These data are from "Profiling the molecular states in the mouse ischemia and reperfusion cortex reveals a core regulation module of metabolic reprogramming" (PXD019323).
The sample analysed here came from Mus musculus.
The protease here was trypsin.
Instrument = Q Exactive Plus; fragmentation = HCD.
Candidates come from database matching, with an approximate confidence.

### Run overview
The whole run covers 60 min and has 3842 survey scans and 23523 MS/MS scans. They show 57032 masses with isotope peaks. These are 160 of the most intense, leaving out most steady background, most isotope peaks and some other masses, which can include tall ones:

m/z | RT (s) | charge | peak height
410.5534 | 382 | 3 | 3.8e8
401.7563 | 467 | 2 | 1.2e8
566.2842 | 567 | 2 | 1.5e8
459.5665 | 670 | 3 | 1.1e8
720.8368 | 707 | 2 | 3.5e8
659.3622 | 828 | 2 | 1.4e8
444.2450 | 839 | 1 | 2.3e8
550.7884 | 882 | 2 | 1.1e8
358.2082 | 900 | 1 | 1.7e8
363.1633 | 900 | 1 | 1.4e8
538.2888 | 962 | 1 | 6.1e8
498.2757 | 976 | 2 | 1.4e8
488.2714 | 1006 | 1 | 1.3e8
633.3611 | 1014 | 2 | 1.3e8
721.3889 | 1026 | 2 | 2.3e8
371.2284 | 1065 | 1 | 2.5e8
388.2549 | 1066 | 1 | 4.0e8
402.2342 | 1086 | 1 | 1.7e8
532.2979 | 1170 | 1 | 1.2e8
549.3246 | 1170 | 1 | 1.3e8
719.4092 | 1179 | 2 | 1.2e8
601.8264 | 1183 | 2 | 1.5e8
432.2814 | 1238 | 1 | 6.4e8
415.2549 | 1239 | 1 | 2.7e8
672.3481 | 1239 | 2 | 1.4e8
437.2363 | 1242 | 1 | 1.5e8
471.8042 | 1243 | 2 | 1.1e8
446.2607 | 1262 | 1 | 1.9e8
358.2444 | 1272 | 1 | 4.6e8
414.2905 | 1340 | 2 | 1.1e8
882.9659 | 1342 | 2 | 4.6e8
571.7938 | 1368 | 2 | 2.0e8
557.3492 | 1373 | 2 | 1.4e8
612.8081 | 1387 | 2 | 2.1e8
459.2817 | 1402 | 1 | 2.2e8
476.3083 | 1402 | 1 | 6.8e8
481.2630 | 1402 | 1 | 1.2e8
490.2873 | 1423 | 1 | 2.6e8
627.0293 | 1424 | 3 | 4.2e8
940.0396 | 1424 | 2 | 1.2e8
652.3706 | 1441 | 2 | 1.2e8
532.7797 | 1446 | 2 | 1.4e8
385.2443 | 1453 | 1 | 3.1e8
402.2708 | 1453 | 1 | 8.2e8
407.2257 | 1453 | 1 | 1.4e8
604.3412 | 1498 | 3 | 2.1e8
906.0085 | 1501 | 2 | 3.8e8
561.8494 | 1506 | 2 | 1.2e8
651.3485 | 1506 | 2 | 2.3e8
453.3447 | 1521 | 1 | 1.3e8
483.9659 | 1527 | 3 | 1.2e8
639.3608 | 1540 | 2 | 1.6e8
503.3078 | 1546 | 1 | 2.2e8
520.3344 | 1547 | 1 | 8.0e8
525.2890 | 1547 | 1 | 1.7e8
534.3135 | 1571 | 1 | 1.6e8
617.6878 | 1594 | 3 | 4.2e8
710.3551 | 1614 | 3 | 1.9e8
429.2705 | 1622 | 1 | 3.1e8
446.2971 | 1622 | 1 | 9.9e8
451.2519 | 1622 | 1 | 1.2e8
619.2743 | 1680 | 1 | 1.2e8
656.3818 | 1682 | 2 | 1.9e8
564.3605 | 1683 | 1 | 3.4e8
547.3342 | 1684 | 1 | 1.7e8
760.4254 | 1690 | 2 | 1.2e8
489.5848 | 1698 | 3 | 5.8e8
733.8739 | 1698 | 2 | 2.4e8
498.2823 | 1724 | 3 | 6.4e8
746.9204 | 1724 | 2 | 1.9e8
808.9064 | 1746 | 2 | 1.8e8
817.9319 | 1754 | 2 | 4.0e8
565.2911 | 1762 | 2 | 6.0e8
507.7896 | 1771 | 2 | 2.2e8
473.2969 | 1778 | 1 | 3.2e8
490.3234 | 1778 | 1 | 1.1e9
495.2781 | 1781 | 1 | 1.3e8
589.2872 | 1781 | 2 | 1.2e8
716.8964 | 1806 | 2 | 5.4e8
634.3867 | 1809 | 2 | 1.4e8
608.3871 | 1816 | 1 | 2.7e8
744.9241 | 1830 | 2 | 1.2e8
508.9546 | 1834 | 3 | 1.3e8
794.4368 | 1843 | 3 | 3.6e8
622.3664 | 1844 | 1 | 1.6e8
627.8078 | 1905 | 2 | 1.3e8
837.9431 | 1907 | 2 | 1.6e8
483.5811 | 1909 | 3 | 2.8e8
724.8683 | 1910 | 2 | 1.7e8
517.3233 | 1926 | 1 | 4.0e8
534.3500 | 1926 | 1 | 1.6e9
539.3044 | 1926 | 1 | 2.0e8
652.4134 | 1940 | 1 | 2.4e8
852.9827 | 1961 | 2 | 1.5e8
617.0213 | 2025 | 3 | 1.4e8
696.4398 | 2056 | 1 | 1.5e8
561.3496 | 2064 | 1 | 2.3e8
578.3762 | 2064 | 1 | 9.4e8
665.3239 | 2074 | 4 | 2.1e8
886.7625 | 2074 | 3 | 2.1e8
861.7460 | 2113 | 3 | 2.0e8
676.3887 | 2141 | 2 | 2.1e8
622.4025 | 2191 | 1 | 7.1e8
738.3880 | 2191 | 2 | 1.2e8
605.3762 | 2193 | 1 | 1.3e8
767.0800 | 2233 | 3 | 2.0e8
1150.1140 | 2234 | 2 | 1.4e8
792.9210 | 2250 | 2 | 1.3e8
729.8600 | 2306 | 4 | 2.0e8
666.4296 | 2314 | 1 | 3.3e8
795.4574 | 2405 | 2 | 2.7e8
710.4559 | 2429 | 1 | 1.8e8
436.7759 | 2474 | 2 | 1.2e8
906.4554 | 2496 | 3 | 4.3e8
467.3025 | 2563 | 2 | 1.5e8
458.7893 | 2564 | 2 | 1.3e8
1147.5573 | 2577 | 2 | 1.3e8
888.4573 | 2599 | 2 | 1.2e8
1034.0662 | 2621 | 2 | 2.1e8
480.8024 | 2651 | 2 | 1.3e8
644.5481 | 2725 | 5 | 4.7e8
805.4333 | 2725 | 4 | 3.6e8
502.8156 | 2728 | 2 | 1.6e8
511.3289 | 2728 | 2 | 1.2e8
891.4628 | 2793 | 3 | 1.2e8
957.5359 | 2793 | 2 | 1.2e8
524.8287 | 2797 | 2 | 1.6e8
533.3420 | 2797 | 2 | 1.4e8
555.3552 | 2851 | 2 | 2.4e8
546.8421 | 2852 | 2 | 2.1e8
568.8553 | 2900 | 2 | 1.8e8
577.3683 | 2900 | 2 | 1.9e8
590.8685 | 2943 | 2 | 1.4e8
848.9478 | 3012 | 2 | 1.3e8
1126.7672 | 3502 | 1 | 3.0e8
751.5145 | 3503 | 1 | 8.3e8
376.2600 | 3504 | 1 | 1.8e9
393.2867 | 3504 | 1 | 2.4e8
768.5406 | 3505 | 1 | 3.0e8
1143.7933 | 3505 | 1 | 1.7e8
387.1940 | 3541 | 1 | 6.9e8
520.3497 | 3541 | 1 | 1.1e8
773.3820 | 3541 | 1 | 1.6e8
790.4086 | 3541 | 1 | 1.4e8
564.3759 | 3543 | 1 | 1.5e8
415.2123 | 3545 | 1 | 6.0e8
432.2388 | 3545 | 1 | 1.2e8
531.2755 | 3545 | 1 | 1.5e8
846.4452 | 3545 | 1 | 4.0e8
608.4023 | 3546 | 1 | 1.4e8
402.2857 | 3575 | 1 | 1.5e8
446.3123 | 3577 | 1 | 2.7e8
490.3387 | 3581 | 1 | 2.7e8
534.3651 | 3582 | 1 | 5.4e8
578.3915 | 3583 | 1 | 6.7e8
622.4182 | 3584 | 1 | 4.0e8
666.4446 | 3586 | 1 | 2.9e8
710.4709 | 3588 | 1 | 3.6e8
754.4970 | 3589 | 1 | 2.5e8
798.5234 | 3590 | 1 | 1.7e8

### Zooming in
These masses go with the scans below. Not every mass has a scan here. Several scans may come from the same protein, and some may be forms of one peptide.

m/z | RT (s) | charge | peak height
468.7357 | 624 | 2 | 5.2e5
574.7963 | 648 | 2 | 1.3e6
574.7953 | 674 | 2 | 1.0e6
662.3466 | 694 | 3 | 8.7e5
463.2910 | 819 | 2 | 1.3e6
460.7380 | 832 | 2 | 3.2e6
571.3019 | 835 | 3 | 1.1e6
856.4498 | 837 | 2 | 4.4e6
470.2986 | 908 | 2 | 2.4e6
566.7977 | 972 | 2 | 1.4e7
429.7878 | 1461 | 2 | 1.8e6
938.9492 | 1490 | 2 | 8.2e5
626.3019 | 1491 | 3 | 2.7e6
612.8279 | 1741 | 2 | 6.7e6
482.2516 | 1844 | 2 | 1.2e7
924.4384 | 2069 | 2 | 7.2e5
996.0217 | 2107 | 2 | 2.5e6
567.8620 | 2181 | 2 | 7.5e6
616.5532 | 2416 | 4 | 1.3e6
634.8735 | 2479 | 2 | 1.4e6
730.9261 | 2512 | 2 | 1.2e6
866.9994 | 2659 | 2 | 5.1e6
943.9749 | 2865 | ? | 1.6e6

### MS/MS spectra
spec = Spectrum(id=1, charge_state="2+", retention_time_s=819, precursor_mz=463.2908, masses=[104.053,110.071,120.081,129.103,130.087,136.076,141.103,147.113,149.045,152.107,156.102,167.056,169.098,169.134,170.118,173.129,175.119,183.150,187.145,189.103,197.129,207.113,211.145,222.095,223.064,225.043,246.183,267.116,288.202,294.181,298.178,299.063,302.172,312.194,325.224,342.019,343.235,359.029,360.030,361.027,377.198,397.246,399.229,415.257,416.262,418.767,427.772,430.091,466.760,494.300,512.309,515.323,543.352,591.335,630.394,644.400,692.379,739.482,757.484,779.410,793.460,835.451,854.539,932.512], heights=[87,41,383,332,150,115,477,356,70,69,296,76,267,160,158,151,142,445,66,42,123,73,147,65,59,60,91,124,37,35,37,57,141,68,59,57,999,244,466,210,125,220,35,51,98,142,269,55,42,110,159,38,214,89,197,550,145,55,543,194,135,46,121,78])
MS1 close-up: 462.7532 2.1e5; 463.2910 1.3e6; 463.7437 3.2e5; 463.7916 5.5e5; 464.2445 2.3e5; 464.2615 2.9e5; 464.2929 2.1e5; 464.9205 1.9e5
Interpretation: APLTK(lac)PVK
Chance of being right: 90%
Other contenders: none in contention
Protein: Cell cycle exit and neuronal differentiation protein 1 (Cend1, Q9JKC6)
Peak labels:
- y1, 147.113
- y2, 246.183
- y3, 343.235
- y4, 543.352
- y5, 644.400
- y6, 757.484
- y7, 854.539
- y7++, 427.772
- b2, 169.098
- y1-H2O, 129.103
- y1-NH3, 130.087
- y3-H2O, 325.224
- y7-H2O++, 418.767
- a2, 141.103
- int. PLT-H2O, 294.181
- int. PLT, 312.194
- int. K(lac)PV, 397.246
- int. LTK(lac), 415.257
- int. PLTK(lac), 512.309

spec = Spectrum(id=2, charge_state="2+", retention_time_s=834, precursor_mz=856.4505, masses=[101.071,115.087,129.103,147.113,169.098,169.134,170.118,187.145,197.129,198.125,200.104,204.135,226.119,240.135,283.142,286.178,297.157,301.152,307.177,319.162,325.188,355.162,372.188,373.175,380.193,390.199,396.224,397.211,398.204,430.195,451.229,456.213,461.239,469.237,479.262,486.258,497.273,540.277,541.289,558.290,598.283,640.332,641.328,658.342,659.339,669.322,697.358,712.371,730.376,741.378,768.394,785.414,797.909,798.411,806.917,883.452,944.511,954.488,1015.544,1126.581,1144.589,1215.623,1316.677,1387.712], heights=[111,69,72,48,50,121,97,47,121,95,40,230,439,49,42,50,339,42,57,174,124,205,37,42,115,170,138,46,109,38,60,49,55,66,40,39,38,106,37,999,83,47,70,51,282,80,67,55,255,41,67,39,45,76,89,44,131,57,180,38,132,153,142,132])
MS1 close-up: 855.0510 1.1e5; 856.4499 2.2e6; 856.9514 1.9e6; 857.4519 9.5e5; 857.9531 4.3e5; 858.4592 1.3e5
Interpretation: VPQATAEAK(hib)ATPAADGK
Chance of being right: 90%
Other contenders: none in contention
Protein: Cell cycle exit and neuronal differentiation protein 1 (Cend1, Q9JKC6)
Peak labels:
- y1, 147.113
- y2, 204.135
- y3, 319.162
- y4, 390.199
- y5, 461.239
- y6, 558.290
- y7, 659.339
- y8, 730.376
- y9, 944.511
- y10, 1015.544
- y11, 1144.589
- y12, 1215.623
- y13, 1316.677
- y14, 1387.712
- y16++, 806.917
- b2, 197.129
- b3, 325.188
- b4, 396.224
- b5, 497.273
- b7, 697.358
- b8, 768.394
- y1-H2O, 129.103
- y3-H2O, 301.152
- y4-H2O, 372.188
- y4-NH3, 373.175
- y6-H2O, 540.277
- y7-H2O, 641.328
- y8-H2O, 712.371
- y11-H2O, 1126.581
- y16-H2O++, 797.909
- y16-NH3++, 798.411
- b3-H2O, 307.177
- b5-H2O, 479.262
- a2, 169.134
- int. PA, 169.098
- int. PQ-CO, 198.125
- int. QA, 200.104
- int. PQ, 226.119
- int. PAA, 240.135
- int. AK(hib), 286.178
- int. PQA, 297.157
- int. PAAD, 355.162
- int. PQAT, 398.204
- int. AEAK(hib), 486.258
- int. PQATAE, 598.283
- imm. Q, 101.071

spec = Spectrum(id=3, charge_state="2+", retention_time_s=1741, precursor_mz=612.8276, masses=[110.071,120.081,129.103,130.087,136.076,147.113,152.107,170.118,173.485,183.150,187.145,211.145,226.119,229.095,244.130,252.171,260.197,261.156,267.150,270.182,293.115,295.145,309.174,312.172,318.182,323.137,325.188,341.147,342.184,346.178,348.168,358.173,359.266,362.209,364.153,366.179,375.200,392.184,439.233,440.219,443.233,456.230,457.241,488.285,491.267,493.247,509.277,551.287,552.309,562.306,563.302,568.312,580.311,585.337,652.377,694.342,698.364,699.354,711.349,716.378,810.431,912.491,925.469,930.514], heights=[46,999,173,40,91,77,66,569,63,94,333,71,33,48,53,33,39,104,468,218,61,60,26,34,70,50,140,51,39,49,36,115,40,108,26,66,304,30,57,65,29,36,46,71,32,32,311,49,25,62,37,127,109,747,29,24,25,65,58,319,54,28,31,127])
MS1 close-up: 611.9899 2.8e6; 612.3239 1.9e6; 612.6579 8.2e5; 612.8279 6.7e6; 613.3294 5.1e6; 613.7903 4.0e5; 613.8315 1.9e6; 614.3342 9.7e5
Interpretation: FFK(hib)MPINNK
Chance of being right: 90%
Other contenders: none in contention
Protein: Glutathione S-transferase Mu 5 (Gstm5, P48774)
Peak labels:
- y1, 147.113
- y2, 261.156
- y3, 375.200
- y4, 488.285
- y5, 585.337
- y6, 716.378
- y7, 930.514
- b2, 295.145
- b3, 509.277
- y1-H2O, 129.103
- y1-NH3, 130.087
- y2-NH3, 244.130
- y3-NH3, 358.173
- y5-NH3, 568.312
- y6-NH3, 699.354
- y7-NH3++, 457.241
- b3-H2O, 491.267
- a2, 267.150
- int. PI-CO, 183.150
- int. PI, 211.145
- int. NN, 229.095
- int. PIN, 325.188
- int. MPI, 342.184
- int. K(hib)M, 346.178
- int. FK(hib), 362.209
- int. PINN, 439.233
- int. K(hib)MP, 443.233
- int. MPIN, 456.230
- int. FK(hib)M, 493.247
- imm. F, 120.081

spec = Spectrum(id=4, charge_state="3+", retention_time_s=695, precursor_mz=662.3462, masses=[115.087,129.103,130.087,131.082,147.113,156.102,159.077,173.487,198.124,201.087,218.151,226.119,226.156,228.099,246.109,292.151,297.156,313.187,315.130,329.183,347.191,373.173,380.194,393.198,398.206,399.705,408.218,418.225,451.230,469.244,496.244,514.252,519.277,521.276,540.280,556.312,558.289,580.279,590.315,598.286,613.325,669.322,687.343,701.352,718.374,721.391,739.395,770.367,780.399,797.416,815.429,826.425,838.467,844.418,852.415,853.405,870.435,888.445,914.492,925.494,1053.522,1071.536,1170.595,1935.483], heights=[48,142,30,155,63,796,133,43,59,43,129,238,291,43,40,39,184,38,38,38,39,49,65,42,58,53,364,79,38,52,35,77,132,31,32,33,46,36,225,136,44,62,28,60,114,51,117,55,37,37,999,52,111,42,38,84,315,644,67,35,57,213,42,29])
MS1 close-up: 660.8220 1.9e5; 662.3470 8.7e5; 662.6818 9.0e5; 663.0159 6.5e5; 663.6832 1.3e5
Interpretation: SASSPKPDTK(lac)VPQATAEAK
Chance of being right: 90%
Other contenders: none in contention
Protein: Cell cycle exit and neuronal differentiation protein 1 (Cend1, Q9JKC6)
Peak labels:
- y1, 147.113
- y2, 218.151
- y3, 347.191
- y4, 418.225
- y5, 519.277
- y6, 590.315
- y7, 718.374
- y8, 815.429
- y8++, 408.218
- y9, 914.492
- b2, 159.077
- b3, 246.109
- b6, 558.289
- b8, 770.367
- b10, 1071.536
- b11, 1170.595
- y1-H2O, 129.103
- y1-NH3, 130.087
- y3-H2O, 329.183
- y7-NH3, 701.352
- y8-H2O, 797.416
- y8-NH3++, 399.705
- b3-H2O, 228.099
- b4-H2O, 315.130
- b6-H2O, 540.280
- b9-H2O, 853.405
- b10-H2O, 1053.522
- a2, 131.082
- int. PQ-CO, 198.124
- int. AE, 201.087
- int. PQ, 226.119
- int. PK, 226.156
- int. PQA, 297.156
- int. SPK, 313.187
- int. ATAE, 373.173
- int. PQAT, 398.206
- int. PQATA, 469.244
- int. PDTK(lac), 514.252
- int. PQATAE, 598.286
- int. PDTK(lac)V, 613.325
- int. PKPDTK(lac), 739.395

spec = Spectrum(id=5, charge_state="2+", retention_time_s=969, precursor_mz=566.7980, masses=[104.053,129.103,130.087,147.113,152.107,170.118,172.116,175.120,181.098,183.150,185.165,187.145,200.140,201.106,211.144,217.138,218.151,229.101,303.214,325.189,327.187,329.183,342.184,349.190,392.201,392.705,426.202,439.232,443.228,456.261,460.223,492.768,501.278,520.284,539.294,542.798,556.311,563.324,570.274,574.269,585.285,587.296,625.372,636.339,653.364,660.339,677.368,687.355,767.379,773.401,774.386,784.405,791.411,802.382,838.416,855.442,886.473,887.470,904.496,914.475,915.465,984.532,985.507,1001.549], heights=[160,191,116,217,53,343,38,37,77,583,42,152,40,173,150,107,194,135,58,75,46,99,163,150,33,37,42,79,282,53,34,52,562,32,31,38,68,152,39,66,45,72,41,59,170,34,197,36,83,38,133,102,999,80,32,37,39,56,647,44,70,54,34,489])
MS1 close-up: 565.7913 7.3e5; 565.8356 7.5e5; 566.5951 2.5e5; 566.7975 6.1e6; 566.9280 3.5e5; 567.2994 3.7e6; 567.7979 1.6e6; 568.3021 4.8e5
Interpretation: MPINNK(hib)MAK
Chance of being right: 90%
Other contenders: none in contention
Protein: Glutathione S-transferase Mu 5 (Gstm5, P48774)
Peak labels:
- y1, 147.113
- y2, 218.151
- y3, 349.190
- y4, 563.324
- y5, 677.368
- y6, 791.411
- y7, 904.496
- y8, 1001.549
- y8++, 501.278
- b2, 229.101
- b3, 342.184
- b5, 570.274
- b6, 784.405
- b6++, 392.705
- y1-H2O, 129.103
- y1-NH3, 130.087
- y2-H2O, 200.140
- y5-NH3, 660.339
- y6-NH3, 774.386
- y7-NH3, 887.470
- y8-NH3++, 492.768
- b6-NH3, 767.379
- a2, 201.106
- int. PI-CO, 183.150
- int. PI, 211.144
- int. PIN, 325.189
- int. NK(hib), 329.183
- int. PINN, 439.232
- int. NNK(hib), 443.228
- int. NK(hib)M, 460.223
- int. INNK(hib), 556.311
- int. NNK(hib)M, 574.269
- int. PINNK(hib), 653.364
- imm. M, 104.053

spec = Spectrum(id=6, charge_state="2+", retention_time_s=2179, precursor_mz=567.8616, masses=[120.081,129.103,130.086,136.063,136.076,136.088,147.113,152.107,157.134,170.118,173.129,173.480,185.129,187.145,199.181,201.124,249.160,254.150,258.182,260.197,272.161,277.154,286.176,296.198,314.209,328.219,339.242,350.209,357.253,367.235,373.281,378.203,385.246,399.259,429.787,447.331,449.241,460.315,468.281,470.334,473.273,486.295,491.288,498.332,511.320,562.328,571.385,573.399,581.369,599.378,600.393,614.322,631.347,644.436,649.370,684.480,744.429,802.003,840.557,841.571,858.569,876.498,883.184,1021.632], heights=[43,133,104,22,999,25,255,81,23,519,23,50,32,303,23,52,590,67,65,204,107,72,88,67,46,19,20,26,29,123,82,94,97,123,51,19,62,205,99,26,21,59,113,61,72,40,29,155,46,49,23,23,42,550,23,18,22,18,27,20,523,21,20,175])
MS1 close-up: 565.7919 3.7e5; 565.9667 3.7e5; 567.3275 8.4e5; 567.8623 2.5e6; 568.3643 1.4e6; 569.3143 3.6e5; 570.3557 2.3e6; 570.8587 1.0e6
Interpretation: LYK(hib)ALSLLK
Chance of being right: 90%
Other contenders: none in contention
Protein: Lon protease homolog, mitochondrial (Lonp1, Q8CGK3)
Peak labels:
- y1, 147.113
- y2, 260.197
- y3, 373.281
- y4, 460.315
- y5, 573.399
- y6, 644.436
- y7, 858.569
- y7++, 429.787
- y8, 1021.632
- y8++, 511.320
- b2, 277.154
- b3, 491.288
- b4, 562.328
- y1-H2O, 129.103
- y1-NH3, 130.086
- y6-NH3++, 314.209
- y7-H2O, 840.557
- b3-H2O, 473.273
- b6-H2O, 744.429
- b8-NH3++, 486.295
- a2, 249.160
- int. AL-CO, 157.134
- int. LS-CO, 173.129
- int. AL, 185.129
- int. LS, 201.124
- int. ALS-H2O, 254.150
- int. K(hib)A-CO, 258.182
- int. ALS, 272.161
- int. K(hib)A, 286.176
- int. YK(hib)-CO, 350.209
- int. YK(hib), 378.203
- int. ALSL, 385.246
- int. K(hib)AL, 399.259
- int. YK(hib)A, 449.241
- imm. Y, 136.076

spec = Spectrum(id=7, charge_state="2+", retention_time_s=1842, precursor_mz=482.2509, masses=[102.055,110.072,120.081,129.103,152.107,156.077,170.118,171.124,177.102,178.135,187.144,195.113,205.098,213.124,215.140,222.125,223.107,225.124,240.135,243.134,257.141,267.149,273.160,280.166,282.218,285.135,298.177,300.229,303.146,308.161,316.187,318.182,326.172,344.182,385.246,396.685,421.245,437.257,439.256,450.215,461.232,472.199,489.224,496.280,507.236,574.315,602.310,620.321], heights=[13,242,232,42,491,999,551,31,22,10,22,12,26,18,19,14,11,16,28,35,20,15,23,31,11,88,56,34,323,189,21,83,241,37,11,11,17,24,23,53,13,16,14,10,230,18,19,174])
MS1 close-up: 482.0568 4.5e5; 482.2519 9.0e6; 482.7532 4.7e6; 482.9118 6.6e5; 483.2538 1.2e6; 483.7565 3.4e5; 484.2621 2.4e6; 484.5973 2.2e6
Interpretation: EK(hib)LGFFH
Chance of being right: 90%
Other contenders: none in contention
Protein: Glia maturation factor beta (Gmfb, Q9CQI3)
Peak labels:
- y1, 156.077
- y2, 303.146
- y3, 450.215
- y4, 507.236
- y5, 620.321
- b2, 344.182
- y2-H2O, 285.135
- y4-H2O, 489.224
- b2-H2O, 326.172
- b3-H2O, 439.256
- b4-H2O, 496.280
- a1, 102.055
- a2, 316.187
- int. GF-CO, 177.102
- int. GF, 205.098
- int. LGF, 318.182
- int. K(hib)LG, 385.246
- imm. H, 110.072
- imm. F, 120.081

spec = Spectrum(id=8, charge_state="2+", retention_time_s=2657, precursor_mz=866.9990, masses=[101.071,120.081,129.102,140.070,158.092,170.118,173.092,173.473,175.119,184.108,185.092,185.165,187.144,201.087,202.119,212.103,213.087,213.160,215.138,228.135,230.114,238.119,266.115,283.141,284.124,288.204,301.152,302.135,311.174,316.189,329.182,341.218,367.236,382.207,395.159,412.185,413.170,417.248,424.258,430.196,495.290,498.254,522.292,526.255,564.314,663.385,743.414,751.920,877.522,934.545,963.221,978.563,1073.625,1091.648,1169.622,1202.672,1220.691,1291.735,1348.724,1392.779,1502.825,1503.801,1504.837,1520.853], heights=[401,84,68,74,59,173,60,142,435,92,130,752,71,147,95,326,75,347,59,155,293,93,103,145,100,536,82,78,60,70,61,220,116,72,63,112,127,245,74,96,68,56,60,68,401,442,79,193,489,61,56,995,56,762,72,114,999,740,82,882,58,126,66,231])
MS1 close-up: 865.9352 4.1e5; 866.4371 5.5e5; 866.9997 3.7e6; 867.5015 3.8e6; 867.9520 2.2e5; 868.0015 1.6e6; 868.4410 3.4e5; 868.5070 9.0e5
Interpretation: LVQTAELTK(hib)VFEIR
Chance of being right: 90%
Other contenders: none in contention
Protein: Glia maturation factor beta (Gmfb, Q9CQI3) (or a close relative)
Peak labels:
- y1, 175.119
- y2, 288.204
- y3, 417.248
- y4, 564.314
- y5, 663.385
- y6, 877.522
- y7, 978.563
- y8, 1091.648
- y9, 1220.691
- y10, 1291.735
- y11, 1392.779
- b2, 213.160
- b3, 341.218
- y1-NH3, 158.092
- y9-H2O, 1202.672
- y12-H2O, 1502.825
- y12-NH3, 1503.801
- y12-H2O++, 751.920
- b4-H2O, 424.258
- b5-H2O, 495.290
- a2, 185.165
- int. TA, 173.092
- int. LT-CO, 187.144
- int. AE, 201.087
- int. QT-CO, 202.119
- int. QT-H2O, 212.103
- int. LT, 215.138
- int. VQ, 228.135
- int. QT, 230.114
- int. QTA-H2O, 283.141
- int. TAE-H2O, 284.124
- int. QTA, 301.152
- int. TAE, 302.135
- int. VQT-H2O, 311.174
- int. TK(hib), 316.189
- int. VQT, 329.182
- int. QTAE, 430.196
- imm. Q, 101.071
- imm. F, 120.081

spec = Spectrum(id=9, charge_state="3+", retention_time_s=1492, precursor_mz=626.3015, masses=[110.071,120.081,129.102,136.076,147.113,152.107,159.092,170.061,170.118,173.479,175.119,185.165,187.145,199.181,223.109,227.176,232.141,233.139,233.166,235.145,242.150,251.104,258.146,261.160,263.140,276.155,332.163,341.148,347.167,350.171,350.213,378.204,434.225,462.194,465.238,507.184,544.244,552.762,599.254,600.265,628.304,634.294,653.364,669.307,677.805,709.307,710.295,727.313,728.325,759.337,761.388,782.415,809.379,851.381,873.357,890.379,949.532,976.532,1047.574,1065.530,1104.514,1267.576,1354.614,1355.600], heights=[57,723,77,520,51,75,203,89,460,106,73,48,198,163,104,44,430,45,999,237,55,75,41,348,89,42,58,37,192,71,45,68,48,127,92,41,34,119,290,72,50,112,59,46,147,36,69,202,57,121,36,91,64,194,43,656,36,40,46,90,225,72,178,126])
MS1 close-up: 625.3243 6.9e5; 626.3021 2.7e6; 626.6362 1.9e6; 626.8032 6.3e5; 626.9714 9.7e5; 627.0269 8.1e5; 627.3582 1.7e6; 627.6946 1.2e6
Interpretation: FIVYSYK(hib)YQHDDGR
Chance of being right: 90%
Other contenders: none in contention
Protein: Glia maturation factor beta (Gmfb, Q9CQI3)
Peak labels:
- y1, 175.119
- y2, 232.141
- y3, 347.167
- y4, 462.194
- y5, 599.254
- y6, 727.313
- y7, 890.379
- y8, 1104.514
- y8++, 552.762
- y9, 1267.576
- y9++, 634.294
- y10, 1354.614
- y10++, 677.805
- y11++, 759.337
- b2, 261.160
- y6-H2O, 709.307
- y6-NH3, 710.295
- y7-NH3, 873.357
- y8-NH3++, 544.244
- a2, 233.166
- int. YS-CO, 223.109
- int. VY-CO, 235.145
- int. YS, 251.104
- int. VY, 263.140
- int. VYS-H2O, 332.163
- int. VYS, 350.171
- int. YK(hib), 378.204
- int. SYK(hib), 465.238
- int. YSYK(hib), 628.304
- imm. H, 110.071
- imm. F, 120.081
- imm. Y, 136.076

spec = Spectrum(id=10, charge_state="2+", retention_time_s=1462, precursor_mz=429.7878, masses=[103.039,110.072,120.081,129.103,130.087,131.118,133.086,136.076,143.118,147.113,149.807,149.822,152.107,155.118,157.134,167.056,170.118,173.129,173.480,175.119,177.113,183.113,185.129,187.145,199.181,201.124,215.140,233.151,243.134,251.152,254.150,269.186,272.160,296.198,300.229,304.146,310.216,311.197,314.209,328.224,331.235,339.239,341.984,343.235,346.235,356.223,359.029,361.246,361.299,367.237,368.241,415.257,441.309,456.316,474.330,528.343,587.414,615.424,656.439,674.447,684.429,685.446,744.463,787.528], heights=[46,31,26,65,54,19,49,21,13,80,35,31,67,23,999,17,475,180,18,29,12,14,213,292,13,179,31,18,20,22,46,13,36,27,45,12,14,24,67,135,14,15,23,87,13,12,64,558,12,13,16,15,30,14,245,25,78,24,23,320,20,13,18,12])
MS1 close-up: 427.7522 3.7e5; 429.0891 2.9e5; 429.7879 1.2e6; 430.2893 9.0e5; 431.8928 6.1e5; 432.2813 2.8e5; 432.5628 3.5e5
Interpretation: ALSLLK(hib)K
Chance of being right: 90%
Other contenders: none in contention
Protein: Lon protease homolog, mitochondrial (Lonp1, Q8CGK3)
Peak labels:
- y1, 147.113
- y2, 361.246
- y3, 474.330
- y4, 587.414
- y5, 674.447
- y6, 787.528
- b2, 185.129
- b3, 272.160
- y1-H2O, 129.103
- y1-NH3, 130.087
- y2-H2O, 343.235
- y3-H2O, 456.316
- y5-H2O, 656.439
- b3-H2O, 254.150
- b4-H2O, 367.237
- a2, 157.134
- int. LS-CO, 173.129
- int. LS-H2O, 183.113
- int. LS, 201.124
- int. LSL-H2O, 296.198
- int. LK(hib)-CO, 300.229
- int. LSL, 314.209
- int. LK(hib), 328.224
- int. LLK(hib), 441.309
- int. SLLK(hib), 528.343

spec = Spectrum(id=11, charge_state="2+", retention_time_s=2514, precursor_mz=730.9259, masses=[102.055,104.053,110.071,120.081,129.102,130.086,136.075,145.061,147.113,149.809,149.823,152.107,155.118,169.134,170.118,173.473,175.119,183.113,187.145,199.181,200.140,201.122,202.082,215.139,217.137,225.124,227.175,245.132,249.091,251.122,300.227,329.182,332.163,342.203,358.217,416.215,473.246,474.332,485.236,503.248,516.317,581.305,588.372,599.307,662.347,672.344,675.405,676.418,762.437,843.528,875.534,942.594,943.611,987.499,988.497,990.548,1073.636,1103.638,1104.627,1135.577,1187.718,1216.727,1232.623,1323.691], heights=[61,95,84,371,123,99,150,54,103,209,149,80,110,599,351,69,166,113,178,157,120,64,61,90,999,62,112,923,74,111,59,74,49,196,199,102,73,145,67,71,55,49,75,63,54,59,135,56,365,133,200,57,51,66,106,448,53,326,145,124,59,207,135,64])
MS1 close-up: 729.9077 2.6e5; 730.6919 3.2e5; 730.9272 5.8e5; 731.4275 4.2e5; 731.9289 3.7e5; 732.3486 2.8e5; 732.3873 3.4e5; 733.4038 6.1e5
Interpretation: LMLLDLSSNK(hib)LK
Chance of being right: 90%
Other contenders: none in contention
Protein: Amphoterin-induced protein 1 (Amigo1, Q80ZD8)
Peak labels:
- y1, 147.113
- y3, 474.332
- y4, 588.372
- y5, 675.405
- y6, 762.437
- y8, 990.548
- y9, 1103.638
- y10, 1216.727
- b2, 245.132
- b3, 358.217
- y1-H2O, 129.102
- y1-NH3, 130.086
- a2, 217.137
- int. LS-H2O, 183.113
- int. LL-CO, 199.181
- int. LS, 201.122
- int. SN, 202.082
- int. LL, 227.175
- int. NK(hib), 329.182
- int. LLD, 342.203
- int. SNK(hib), 416.215
- int. MLLD, 473.246
- int. SSNK(hib), 503.248
- imm. M, 104.053

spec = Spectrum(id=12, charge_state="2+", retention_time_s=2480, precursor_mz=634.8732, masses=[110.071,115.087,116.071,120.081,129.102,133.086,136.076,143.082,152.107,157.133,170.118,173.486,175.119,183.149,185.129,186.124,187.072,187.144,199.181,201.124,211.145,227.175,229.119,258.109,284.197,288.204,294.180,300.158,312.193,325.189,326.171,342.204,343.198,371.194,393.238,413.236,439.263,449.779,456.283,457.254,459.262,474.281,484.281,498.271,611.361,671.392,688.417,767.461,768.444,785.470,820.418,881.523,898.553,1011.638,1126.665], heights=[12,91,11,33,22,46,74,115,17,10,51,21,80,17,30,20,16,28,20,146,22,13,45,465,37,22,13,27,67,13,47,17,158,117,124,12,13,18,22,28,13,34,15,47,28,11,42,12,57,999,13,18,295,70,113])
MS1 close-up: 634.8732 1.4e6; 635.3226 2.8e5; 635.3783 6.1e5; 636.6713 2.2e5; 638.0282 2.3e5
Interpretation: AADILPK(hib)WLR
Chance of being right: 90%
Other contenders: none in contention
Protein: Heat shock protein 75 kDa, mitochondrial (Trap1, Q9CQN1)
Peak labels:
- y1, 175.119
- y2, 288.204
- y3, 474.281
- y4, 688.417
- y5, 785.470
- y5++, 393.238
- y6, 898.553
- y6++, 449.779
- y7, 1011.638
- y8, 1126.665
- b2, 143.082
- b3, 258.109
- b4, 371.194
- b5, 484.281
- y3-NH3, 457.254
- y4-NH3, 671.392
- y5-NH3, 768.444
- y6-NH3, 881.523
- a2, 115.087
- a4, 343.198
- a5, 456.283
- int. LP-CO, 183.149
- int. AD, 187.072
- int. IL-CO, 199.181
- int. DI-CO, 201.124
- int. LP, 211.145
- int. IL, 227.175
- int. DI, 229.119
- int. PK(hib)-CO, 284.197
- int. ADI, 300.158
- int. PK(hib), 312.193
- int. DIL, 342.204
- int. PK(hib)W, 498.271
- int. LPK(hib)W, 611.361

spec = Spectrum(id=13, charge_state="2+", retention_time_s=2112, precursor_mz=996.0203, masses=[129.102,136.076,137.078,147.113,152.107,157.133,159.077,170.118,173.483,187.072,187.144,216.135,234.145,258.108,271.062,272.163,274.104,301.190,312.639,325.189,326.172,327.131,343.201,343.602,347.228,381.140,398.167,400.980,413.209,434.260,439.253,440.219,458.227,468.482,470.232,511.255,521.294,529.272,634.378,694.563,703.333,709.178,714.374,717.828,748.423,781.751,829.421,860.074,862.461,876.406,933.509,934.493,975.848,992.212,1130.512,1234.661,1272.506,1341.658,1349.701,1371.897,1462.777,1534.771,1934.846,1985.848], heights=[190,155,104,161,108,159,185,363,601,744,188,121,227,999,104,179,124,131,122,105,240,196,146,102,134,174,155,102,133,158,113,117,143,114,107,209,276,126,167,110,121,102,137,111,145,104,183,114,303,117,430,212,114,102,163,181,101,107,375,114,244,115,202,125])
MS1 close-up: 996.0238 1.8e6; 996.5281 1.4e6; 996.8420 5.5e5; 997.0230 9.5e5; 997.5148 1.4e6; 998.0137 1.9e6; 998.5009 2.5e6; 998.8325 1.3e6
Interpretation: GEALSALDSK(hib)ANNLSSLSK
Chance of being right: 90%
Other contenders: none in contention
Protein: Vesicle-trafficking protein SEC22b (Sec22b, O08547)
Peak labels:
- y1, 147.113
- y2, 234.145
- y3, 347.228
- y4, 434.260
- y5, 521.294
- y6, 634.378
- y7, 748.423
- y8, 862.461
- y9, 933.509
- y11, 1234.661
- y12, 1349.701
- y13, 1462.777
- b2, 187.072
- b3, 258.108
- b5, 458.227
- b6, 529.272
- y1-H2O, 129.102
- y2-H2O, 216.135
- b5-H2O, 440.219
- b6-H2O, 511.255
- a2, 159.077
- int. ALS, 272.163
- int. ALSA, 343.201

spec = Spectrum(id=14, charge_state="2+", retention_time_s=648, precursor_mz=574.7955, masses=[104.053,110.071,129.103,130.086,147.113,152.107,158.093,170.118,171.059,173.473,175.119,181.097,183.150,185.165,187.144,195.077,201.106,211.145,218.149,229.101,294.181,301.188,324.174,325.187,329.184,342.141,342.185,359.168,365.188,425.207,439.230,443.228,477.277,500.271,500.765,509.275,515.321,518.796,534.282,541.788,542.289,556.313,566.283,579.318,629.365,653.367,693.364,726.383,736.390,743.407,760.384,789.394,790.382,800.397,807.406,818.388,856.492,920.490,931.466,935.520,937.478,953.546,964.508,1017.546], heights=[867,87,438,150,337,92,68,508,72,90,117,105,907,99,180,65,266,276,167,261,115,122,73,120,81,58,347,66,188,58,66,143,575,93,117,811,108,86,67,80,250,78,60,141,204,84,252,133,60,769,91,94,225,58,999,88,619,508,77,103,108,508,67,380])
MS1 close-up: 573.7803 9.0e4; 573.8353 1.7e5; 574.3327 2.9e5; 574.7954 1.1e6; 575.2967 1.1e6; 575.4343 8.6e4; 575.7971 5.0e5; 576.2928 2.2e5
Against scan 5, the neutral mass is about 15.99 Da heavier. The peaks in common include that scan's b2, b3, y1 and y2. Moved by the same mass: that scan's y3 to 365.188, y4 to 579.318, y5 to 693.364, y6 to 807.406, y7 to 920.490.
Interpretation: MPINNK(hib)M(ox)AK
Chance of being right: 90%
Other contenders: none in contention
Protein: Glutathione S-transferase Mu 5 (Gstm5, P48774)
Peak labels:
- y1, 147.113
- y2, 218.149
- y3, 365.188
- y4, 579.318
- y5, 693.364
- y6, 807.406
- y7, 920.490
- y8, 1017.546
- y8++, 509.275
- b2, 229.101
- b3, 342.185
- y1-H2O, 129.103
- y1-NH3, 130.086
- y3-CH4SO, 301.188
- y4-CH4SO, 515.321
- y5-CH4SO, 629.365
- y6-CH4SO, 743.407
- y6-NH3, 790.382
- y7-CH4SO, 856.492
- y8-CH4SO, 953.546
- y8-CH4SO++, 477.277
- y8-NH3++, 500.765
- b3-H2O, 324.174
- a2, 201.106
- parent-NH3++, 566.283
- int. PI-CO, 183.150
- int. PI, 211.145
- int. PIN, 325.187
- int. NK(hib), 329.184
- int. PINN, 439.230
- int. NNK(hib), 443.228
- int. INNK(hib), 556.313
- int. PINNK(hib), 653.367
- int. PINNK(hib)M(ox), 800.397
- imm. M, 104.053

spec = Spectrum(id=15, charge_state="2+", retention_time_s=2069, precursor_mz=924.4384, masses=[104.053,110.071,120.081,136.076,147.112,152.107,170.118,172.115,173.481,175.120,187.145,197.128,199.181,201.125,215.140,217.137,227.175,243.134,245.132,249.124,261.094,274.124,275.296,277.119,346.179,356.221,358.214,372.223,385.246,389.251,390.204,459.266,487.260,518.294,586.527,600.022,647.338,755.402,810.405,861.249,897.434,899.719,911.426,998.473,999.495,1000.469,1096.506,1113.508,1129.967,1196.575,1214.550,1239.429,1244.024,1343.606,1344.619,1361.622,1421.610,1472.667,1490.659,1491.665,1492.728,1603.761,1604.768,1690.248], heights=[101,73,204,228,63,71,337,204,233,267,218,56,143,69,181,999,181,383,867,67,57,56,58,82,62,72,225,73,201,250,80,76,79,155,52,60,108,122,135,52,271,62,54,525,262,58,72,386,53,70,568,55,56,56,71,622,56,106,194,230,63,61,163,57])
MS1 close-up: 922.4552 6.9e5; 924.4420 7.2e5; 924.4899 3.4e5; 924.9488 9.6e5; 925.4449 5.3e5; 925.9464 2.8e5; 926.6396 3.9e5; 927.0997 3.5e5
Interpretation: MLLEFTDTSYEEK(hib)R
Chance of being right: 90%
Other contenders: none in contention
Protein: Glutathione S-transferase Mu 5 (Gstm5, P48774)
Peak labels:
- y1, 175.120
- y2, 389.251
- y3, 518.294
- y4, 647.338
- y5, 810.405
- y6, 897.434
- y7, 998.473
- y8, 1113.508
- y9, 1214.550
- y10, 1361.622
- y11, 1490.659
- y12, 1603.761
- b2, 245.132
- b3, 358.214
- b4, 487.260
- y2-NH3, 372.223
- y10-H2O, 1343.606
- y11-H2O, 1472.667
- a2, 217.137
- a4, 459.266
- int. LL-CO, 199.181
- int. LE-CO, 215.140
- int. LL, 227.175
- int. LE, 243.134
- int. FT, 249.124
- int. EF, 277.119
- int. LLE, 356.221
- int. LEF, 390.204
- imm. M, 104.053
- imm. F, 120.081
- imm. Y, 136.076
- y10-H2O isotope, 1344.619
- y11 isotope, 1491.665

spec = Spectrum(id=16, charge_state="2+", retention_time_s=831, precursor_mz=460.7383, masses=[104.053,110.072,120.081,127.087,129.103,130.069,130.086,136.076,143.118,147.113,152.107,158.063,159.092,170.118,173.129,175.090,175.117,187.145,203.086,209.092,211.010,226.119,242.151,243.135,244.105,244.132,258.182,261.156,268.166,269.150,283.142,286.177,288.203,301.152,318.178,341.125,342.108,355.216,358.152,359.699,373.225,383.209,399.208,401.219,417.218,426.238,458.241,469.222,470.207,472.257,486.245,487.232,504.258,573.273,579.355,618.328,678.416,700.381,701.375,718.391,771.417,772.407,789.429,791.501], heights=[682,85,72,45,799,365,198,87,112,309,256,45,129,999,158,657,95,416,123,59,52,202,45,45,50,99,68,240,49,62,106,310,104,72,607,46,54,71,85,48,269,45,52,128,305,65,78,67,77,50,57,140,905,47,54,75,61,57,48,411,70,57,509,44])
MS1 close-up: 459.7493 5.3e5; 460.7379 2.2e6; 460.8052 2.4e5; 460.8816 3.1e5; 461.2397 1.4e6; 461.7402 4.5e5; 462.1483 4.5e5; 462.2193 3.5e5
Interpretation: MAK(hib)WGNK
Chance of being right: 90%
Other contenders: none in contention
Protein: Glutathione S-transferase Mu 5 (Gstm5, P48774)
Peak labels:
- y1, 147.113
- y2, 261.156
- y3, 318.178
- y4, 504.258
- y5, 718.391
- y5++, 359.699
- y6, 789.429
- b2, 203.086
- b3, 417.218
- y1-H2O, 129.103
- y1-NH3, 130.086
- y2-NH3, 244.132
- y3-NH3, 301.152
- y4-H2O, 486.245
- y4-NH3, 487.232
- y6-NH3, 772.407
- b3-H2O, 399.208
- a2, 175.090
- int. AK(hib)-CO, 258.182
- int. AK(hib), 286.177
- int. WGN, 358.152
- int. K(hib)W-CO, 373.225
- int. K(hib)W, 401.219
- int. K(hib)WG, 458.241
- int. AK(hib)W, 472.257
- imm. M, 104.053
- imm. W, 159.092

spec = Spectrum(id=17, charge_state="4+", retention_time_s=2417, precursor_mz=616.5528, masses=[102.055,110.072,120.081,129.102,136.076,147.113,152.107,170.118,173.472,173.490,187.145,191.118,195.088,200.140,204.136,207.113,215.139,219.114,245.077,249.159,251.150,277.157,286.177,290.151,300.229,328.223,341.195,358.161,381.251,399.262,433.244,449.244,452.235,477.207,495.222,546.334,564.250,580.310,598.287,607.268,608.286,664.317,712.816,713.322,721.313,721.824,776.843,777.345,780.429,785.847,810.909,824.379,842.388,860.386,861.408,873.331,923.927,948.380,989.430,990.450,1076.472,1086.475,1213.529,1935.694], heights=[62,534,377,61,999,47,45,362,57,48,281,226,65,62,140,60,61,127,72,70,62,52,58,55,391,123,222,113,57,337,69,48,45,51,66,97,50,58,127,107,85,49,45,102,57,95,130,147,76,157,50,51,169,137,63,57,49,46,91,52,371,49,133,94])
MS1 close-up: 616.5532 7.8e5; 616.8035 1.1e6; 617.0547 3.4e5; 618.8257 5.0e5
Interpretation: K(hib)LAFAYLEDLHSEFDEQHGK
Chance of being right: 90%
Other contenders: none in contention
Protein: Vesicle-trafficking protein SEC22b (Sec22b, O08547)
Peak labels:
- y1, 147.113
- y2, 204.136
- y3, 341.195
- y5, 598.287
- y6, 713.322
- y7, 860.386
- y8, 989.430
- y8++, 495.222
- y9, 1076.472
- y10, 1213.529
- y10++, 607.268
- y12++, 721.313
- y13++, 785.847
- y14++, 842.388
- y15++, 923.927
- b2, 328.223
- b3, 399.262
- b4, 546.334
- b6, 780.429
- y1-H2O, 129.102
- y12-NH3++, 712.816
- y13-H2O++, 776.843
- b3-H2O, 381.251
- a1, 187.145
- a2, 300.229
- int. AF-CO, 191.118
- int. HG, 195.088
- int. AF, 219.114
- int. ED, 245.077
- int. YL-CO, 249.159
- int. LH, 251.150
- int. YL, 277.157
- int. AFA, 290.151
- int. LED, 358.161
- imm. E, 102.055
- imm. H, 110.072
- imm. F, 120.081
- imm. Y, 136.076
- y13-H2O++ isotope, 777.345

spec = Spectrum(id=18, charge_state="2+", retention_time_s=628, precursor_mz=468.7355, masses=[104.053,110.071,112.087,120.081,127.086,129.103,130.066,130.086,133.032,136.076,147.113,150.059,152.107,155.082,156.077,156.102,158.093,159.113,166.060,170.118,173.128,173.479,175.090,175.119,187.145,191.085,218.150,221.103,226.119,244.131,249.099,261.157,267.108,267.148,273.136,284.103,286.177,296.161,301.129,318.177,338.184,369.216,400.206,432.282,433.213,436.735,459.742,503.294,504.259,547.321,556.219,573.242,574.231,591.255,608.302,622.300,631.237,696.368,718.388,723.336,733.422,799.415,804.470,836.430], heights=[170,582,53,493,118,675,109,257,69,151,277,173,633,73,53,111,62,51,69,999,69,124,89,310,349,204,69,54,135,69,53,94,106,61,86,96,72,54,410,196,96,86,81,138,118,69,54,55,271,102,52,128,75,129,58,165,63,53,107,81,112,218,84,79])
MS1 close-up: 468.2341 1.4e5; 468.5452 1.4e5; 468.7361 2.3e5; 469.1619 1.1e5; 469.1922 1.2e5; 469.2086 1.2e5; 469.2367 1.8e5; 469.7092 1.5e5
Compared with scan 16, the neutral mass is about 15.99 Da heavier. The peaks in common include scan 16's y1, y2, y3, y4 and y5. Moved by the same mass: scan 16's b3 to 433.213.
Interpretation: M(ox)AK(hib)WGNK
Chance of being right: 90%
Other contenders: none in contention
Protein: Glutathione S-transferase Mu 5 (Gstm5, P48774)
Peak labels:
- y1, 147.113
- y2, 261.157
- y3, 318.177
- y4, 504.259
- y5, 718.388
- b3, 433.213
- y1-H2O, 129.103
- y1-NH3, 130.086
- y2-NH3, 244.131
- b2-CH4SO, 155.082
- b3-CH4SO, 369.216
- a2, 191.085
- parent-CH4SO++, 436.735
- imm. M, 104.053

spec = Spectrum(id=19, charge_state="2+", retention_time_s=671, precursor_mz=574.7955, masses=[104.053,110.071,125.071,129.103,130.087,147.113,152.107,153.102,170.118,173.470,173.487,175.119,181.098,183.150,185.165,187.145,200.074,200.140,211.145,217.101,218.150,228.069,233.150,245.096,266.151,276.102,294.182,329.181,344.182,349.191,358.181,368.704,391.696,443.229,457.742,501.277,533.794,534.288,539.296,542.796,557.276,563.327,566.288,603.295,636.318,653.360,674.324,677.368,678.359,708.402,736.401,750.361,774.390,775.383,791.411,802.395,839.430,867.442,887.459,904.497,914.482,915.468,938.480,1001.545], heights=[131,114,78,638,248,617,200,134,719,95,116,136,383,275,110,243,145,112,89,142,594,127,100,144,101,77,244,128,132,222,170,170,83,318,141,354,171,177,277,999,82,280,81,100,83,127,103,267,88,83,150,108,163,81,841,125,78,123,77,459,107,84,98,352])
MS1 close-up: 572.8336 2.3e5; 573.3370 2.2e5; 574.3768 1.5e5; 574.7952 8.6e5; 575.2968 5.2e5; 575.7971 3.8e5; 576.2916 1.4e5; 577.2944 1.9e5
Against scan 5, the neutral mass is about 15.99 Da heavier. The peaks in common include that scan's y2, y3, y4, y5, y6, y7, y8 and y8++. Shifted by that mass: that scan's b2 to 245.096, b3 to 358.181.
Interpretation: M(ox)PINNK(hib)MAK
Chance of being right: 90%
Other contenders: none in contention
Protein: Glutathione S-transferase Mu 5 (Gstm5, P48774)
Peak labels:
- y1, 147.113
- y2, 218.150
- y3, 349.191
- y4, 563.327
- y5, 677.368
- y6, 791.411
- y7, 904.497
- y8, 1001.545
- y8++, 501.277
- b2, 245.096
- b3, 358.181
- y1-H2O, 129.103
- y1-NH3, 130.087
- y2-H2O, 200.140
- y6-NH3, 774.390
- y7-NH3, 887.459
- b2-CH4SO, 181.098
- b3-CH4SO, 294.182
- b6-CH4SO, 736.401
- b6-H2O++, 391.696
- b7-CH4SO, 867.442
- b8-CH4SO, 938.480
- a2, 217.101
- parent-CH4SO++, 542.796
- parent-NH3++, 566.288
- int. NNK(hib), 443.229
- int. PINNK(hib), 653.360
- imm. M, 104.053

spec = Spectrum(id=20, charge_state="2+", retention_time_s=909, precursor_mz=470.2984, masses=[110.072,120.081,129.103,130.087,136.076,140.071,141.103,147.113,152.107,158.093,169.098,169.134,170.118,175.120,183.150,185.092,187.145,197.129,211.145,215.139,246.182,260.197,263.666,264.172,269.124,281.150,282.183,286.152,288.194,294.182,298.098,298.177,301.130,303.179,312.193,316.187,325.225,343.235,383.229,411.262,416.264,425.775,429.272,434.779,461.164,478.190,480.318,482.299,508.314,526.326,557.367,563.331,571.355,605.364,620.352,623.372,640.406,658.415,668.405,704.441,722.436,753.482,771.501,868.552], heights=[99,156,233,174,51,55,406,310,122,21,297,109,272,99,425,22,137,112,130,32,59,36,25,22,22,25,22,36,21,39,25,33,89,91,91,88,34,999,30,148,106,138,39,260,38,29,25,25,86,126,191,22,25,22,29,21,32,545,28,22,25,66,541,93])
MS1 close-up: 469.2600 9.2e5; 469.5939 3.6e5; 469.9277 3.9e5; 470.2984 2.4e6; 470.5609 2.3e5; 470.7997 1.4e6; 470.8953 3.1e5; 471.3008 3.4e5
Compared with scan 1, the neutral mass is about 14.02 Da heavier. Shared peaks include that scan's b2, y1, y2 and y3. Moved by the same mass, divided by the ion's charge: that scan's y4 to 557.367, y5 to 658.415, y6 to 771.501, y7 to 868.552, y7++ to 434.779.
Interpretation: APLTK(hib)PVK
Chance of being right: 90%
Other contenders: none in contention
Protein: Cell cycle exit and neuronal differentiation protein 1 (Cend1, Q9JKC6)
Peak labels:
- y1, 147.113
- y2, 246.182
- y3, 343.235
- y4, 557.367
- y5, 658.415
- y6, 771.501
- y7, 868.552
- y7++, 434.779
- b2, 169.098
- b3, 282.183
- b4, 383.229
- y1-H2O, 129.103
- y1-NH3, 130.087
- y3-H2O, 325.225
- y5-H2O, 640.406
- y6-H2O, 753.482
- y7-H2O++, 425.775
- b3-H2O, 264.172
- a2, 141.103
- int. PV-CO, 169.134
- int. PL-CO, 183.150
- int. LT-CO, 187.145
- int. PV, 197.129
- int. PL, 211.145
- int. LT, 215.139
- int. TK(hib)-CO, 288.194
- int. TK(hib)-H2O, 298.177
- int. K(hib)P, 312.193
- int. TK(hib), 316.187
- int. K(hib)PV, 411.262
- int. LTK(hib), 429.272
- int. PLTK(hib), 526.326

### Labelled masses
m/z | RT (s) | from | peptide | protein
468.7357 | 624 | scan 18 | M(ox)AK(hib)WGNK | Gstm5
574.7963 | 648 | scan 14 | MPINNK(hib)M(ox)AK | Gstm5
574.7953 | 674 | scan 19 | M(ox)PINNK(hib)MAK | Gstm5
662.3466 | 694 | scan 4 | SASSPKPDTK(lac)VPQATAEAK | Cend1
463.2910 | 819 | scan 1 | APLTK(lac)PVK | Cend1
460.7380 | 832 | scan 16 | MAK(hib)WGNK | Gstm5
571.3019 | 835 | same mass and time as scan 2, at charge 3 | VPQATAEAK(hib)ATPAADGK | Cend1
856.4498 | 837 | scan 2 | VPQATAEAK(hib)ATPAADGK | Cend1
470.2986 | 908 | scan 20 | APLTK(hib)PVK | Cend1
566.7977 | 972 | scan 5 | MPINNK(hib)MAK | Gstm5
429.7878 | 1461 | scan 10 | ALSLLK(hib)K | Lonp1
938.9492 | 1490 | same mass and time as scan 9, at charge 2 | FIVYSYK(hib)YQHDDGR | Gmfb
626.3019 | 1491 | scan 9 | FIVYSYK(hib)YQHDDGR | Gmfb
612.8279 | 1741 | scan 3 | FFK(hib)MPINNK | Gstm5
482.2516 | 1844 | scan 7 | EK(hib)LGFFH | Gmfb
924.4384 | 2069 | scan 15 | MLLEFTDTSYEEK(hib)R | Gstm5
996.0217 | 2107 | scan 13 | GEALSALDSK(hib)ANNLSSLSK | Sec22b
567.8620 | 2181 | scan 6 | LYK(hib)ALSLLK | Lonp1
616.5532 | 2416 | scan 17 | K(hib)LAFAYLEDLHSEFDEQHGK | Sec22b
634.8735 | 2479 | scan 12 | AADILPK(hib)WLR | Trap1
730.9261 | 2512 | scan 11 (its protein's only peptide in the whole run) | LMLLDLSSNK(hib)LK | Amigo1 (rests on one peptide)
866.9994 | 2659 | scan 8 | LVQTAELTK(hib)VFEIR | Gmfb (or a close relative)
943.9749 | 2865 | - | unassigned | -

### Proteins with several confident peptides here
- Scans 1, 2, 4 and 20: 3 peptides of Cell cycle exit and neuronal differentiation protein 1 (Cend1, Q9JKC6). These scans cover residues 7-41 of its 149 residues.
- Scans 3, 5, 14, 15, 16, 18 and 19: 4 peptides of Glutathione S-transferase Mu 5 (Gstm5, P48774). These scans cover residues 22-35 and 206-221 of its 224 residues.
- Scans 6 and 10: 2 peptides of Lon protease homolog, mitochondrial (Lonp1, Q8CGK3). These scans cover residues 348-357 of its 949 residues.
- Scans 7, 8 and 9: 3 peptides of Glia maturation factor beta (Gmfb, Q9CQI3). These scans cover residues 68-81, 111-124 and 136-142 of its 142 residues. 1 of the peptides could also come from a close relative.
- Scans 13 and 17: 2 peptides of Vesicle-trafficking protein SEC22b (Sec22b, O08547). These scans cover residues 82-101 and 160-178 of its 215 residues.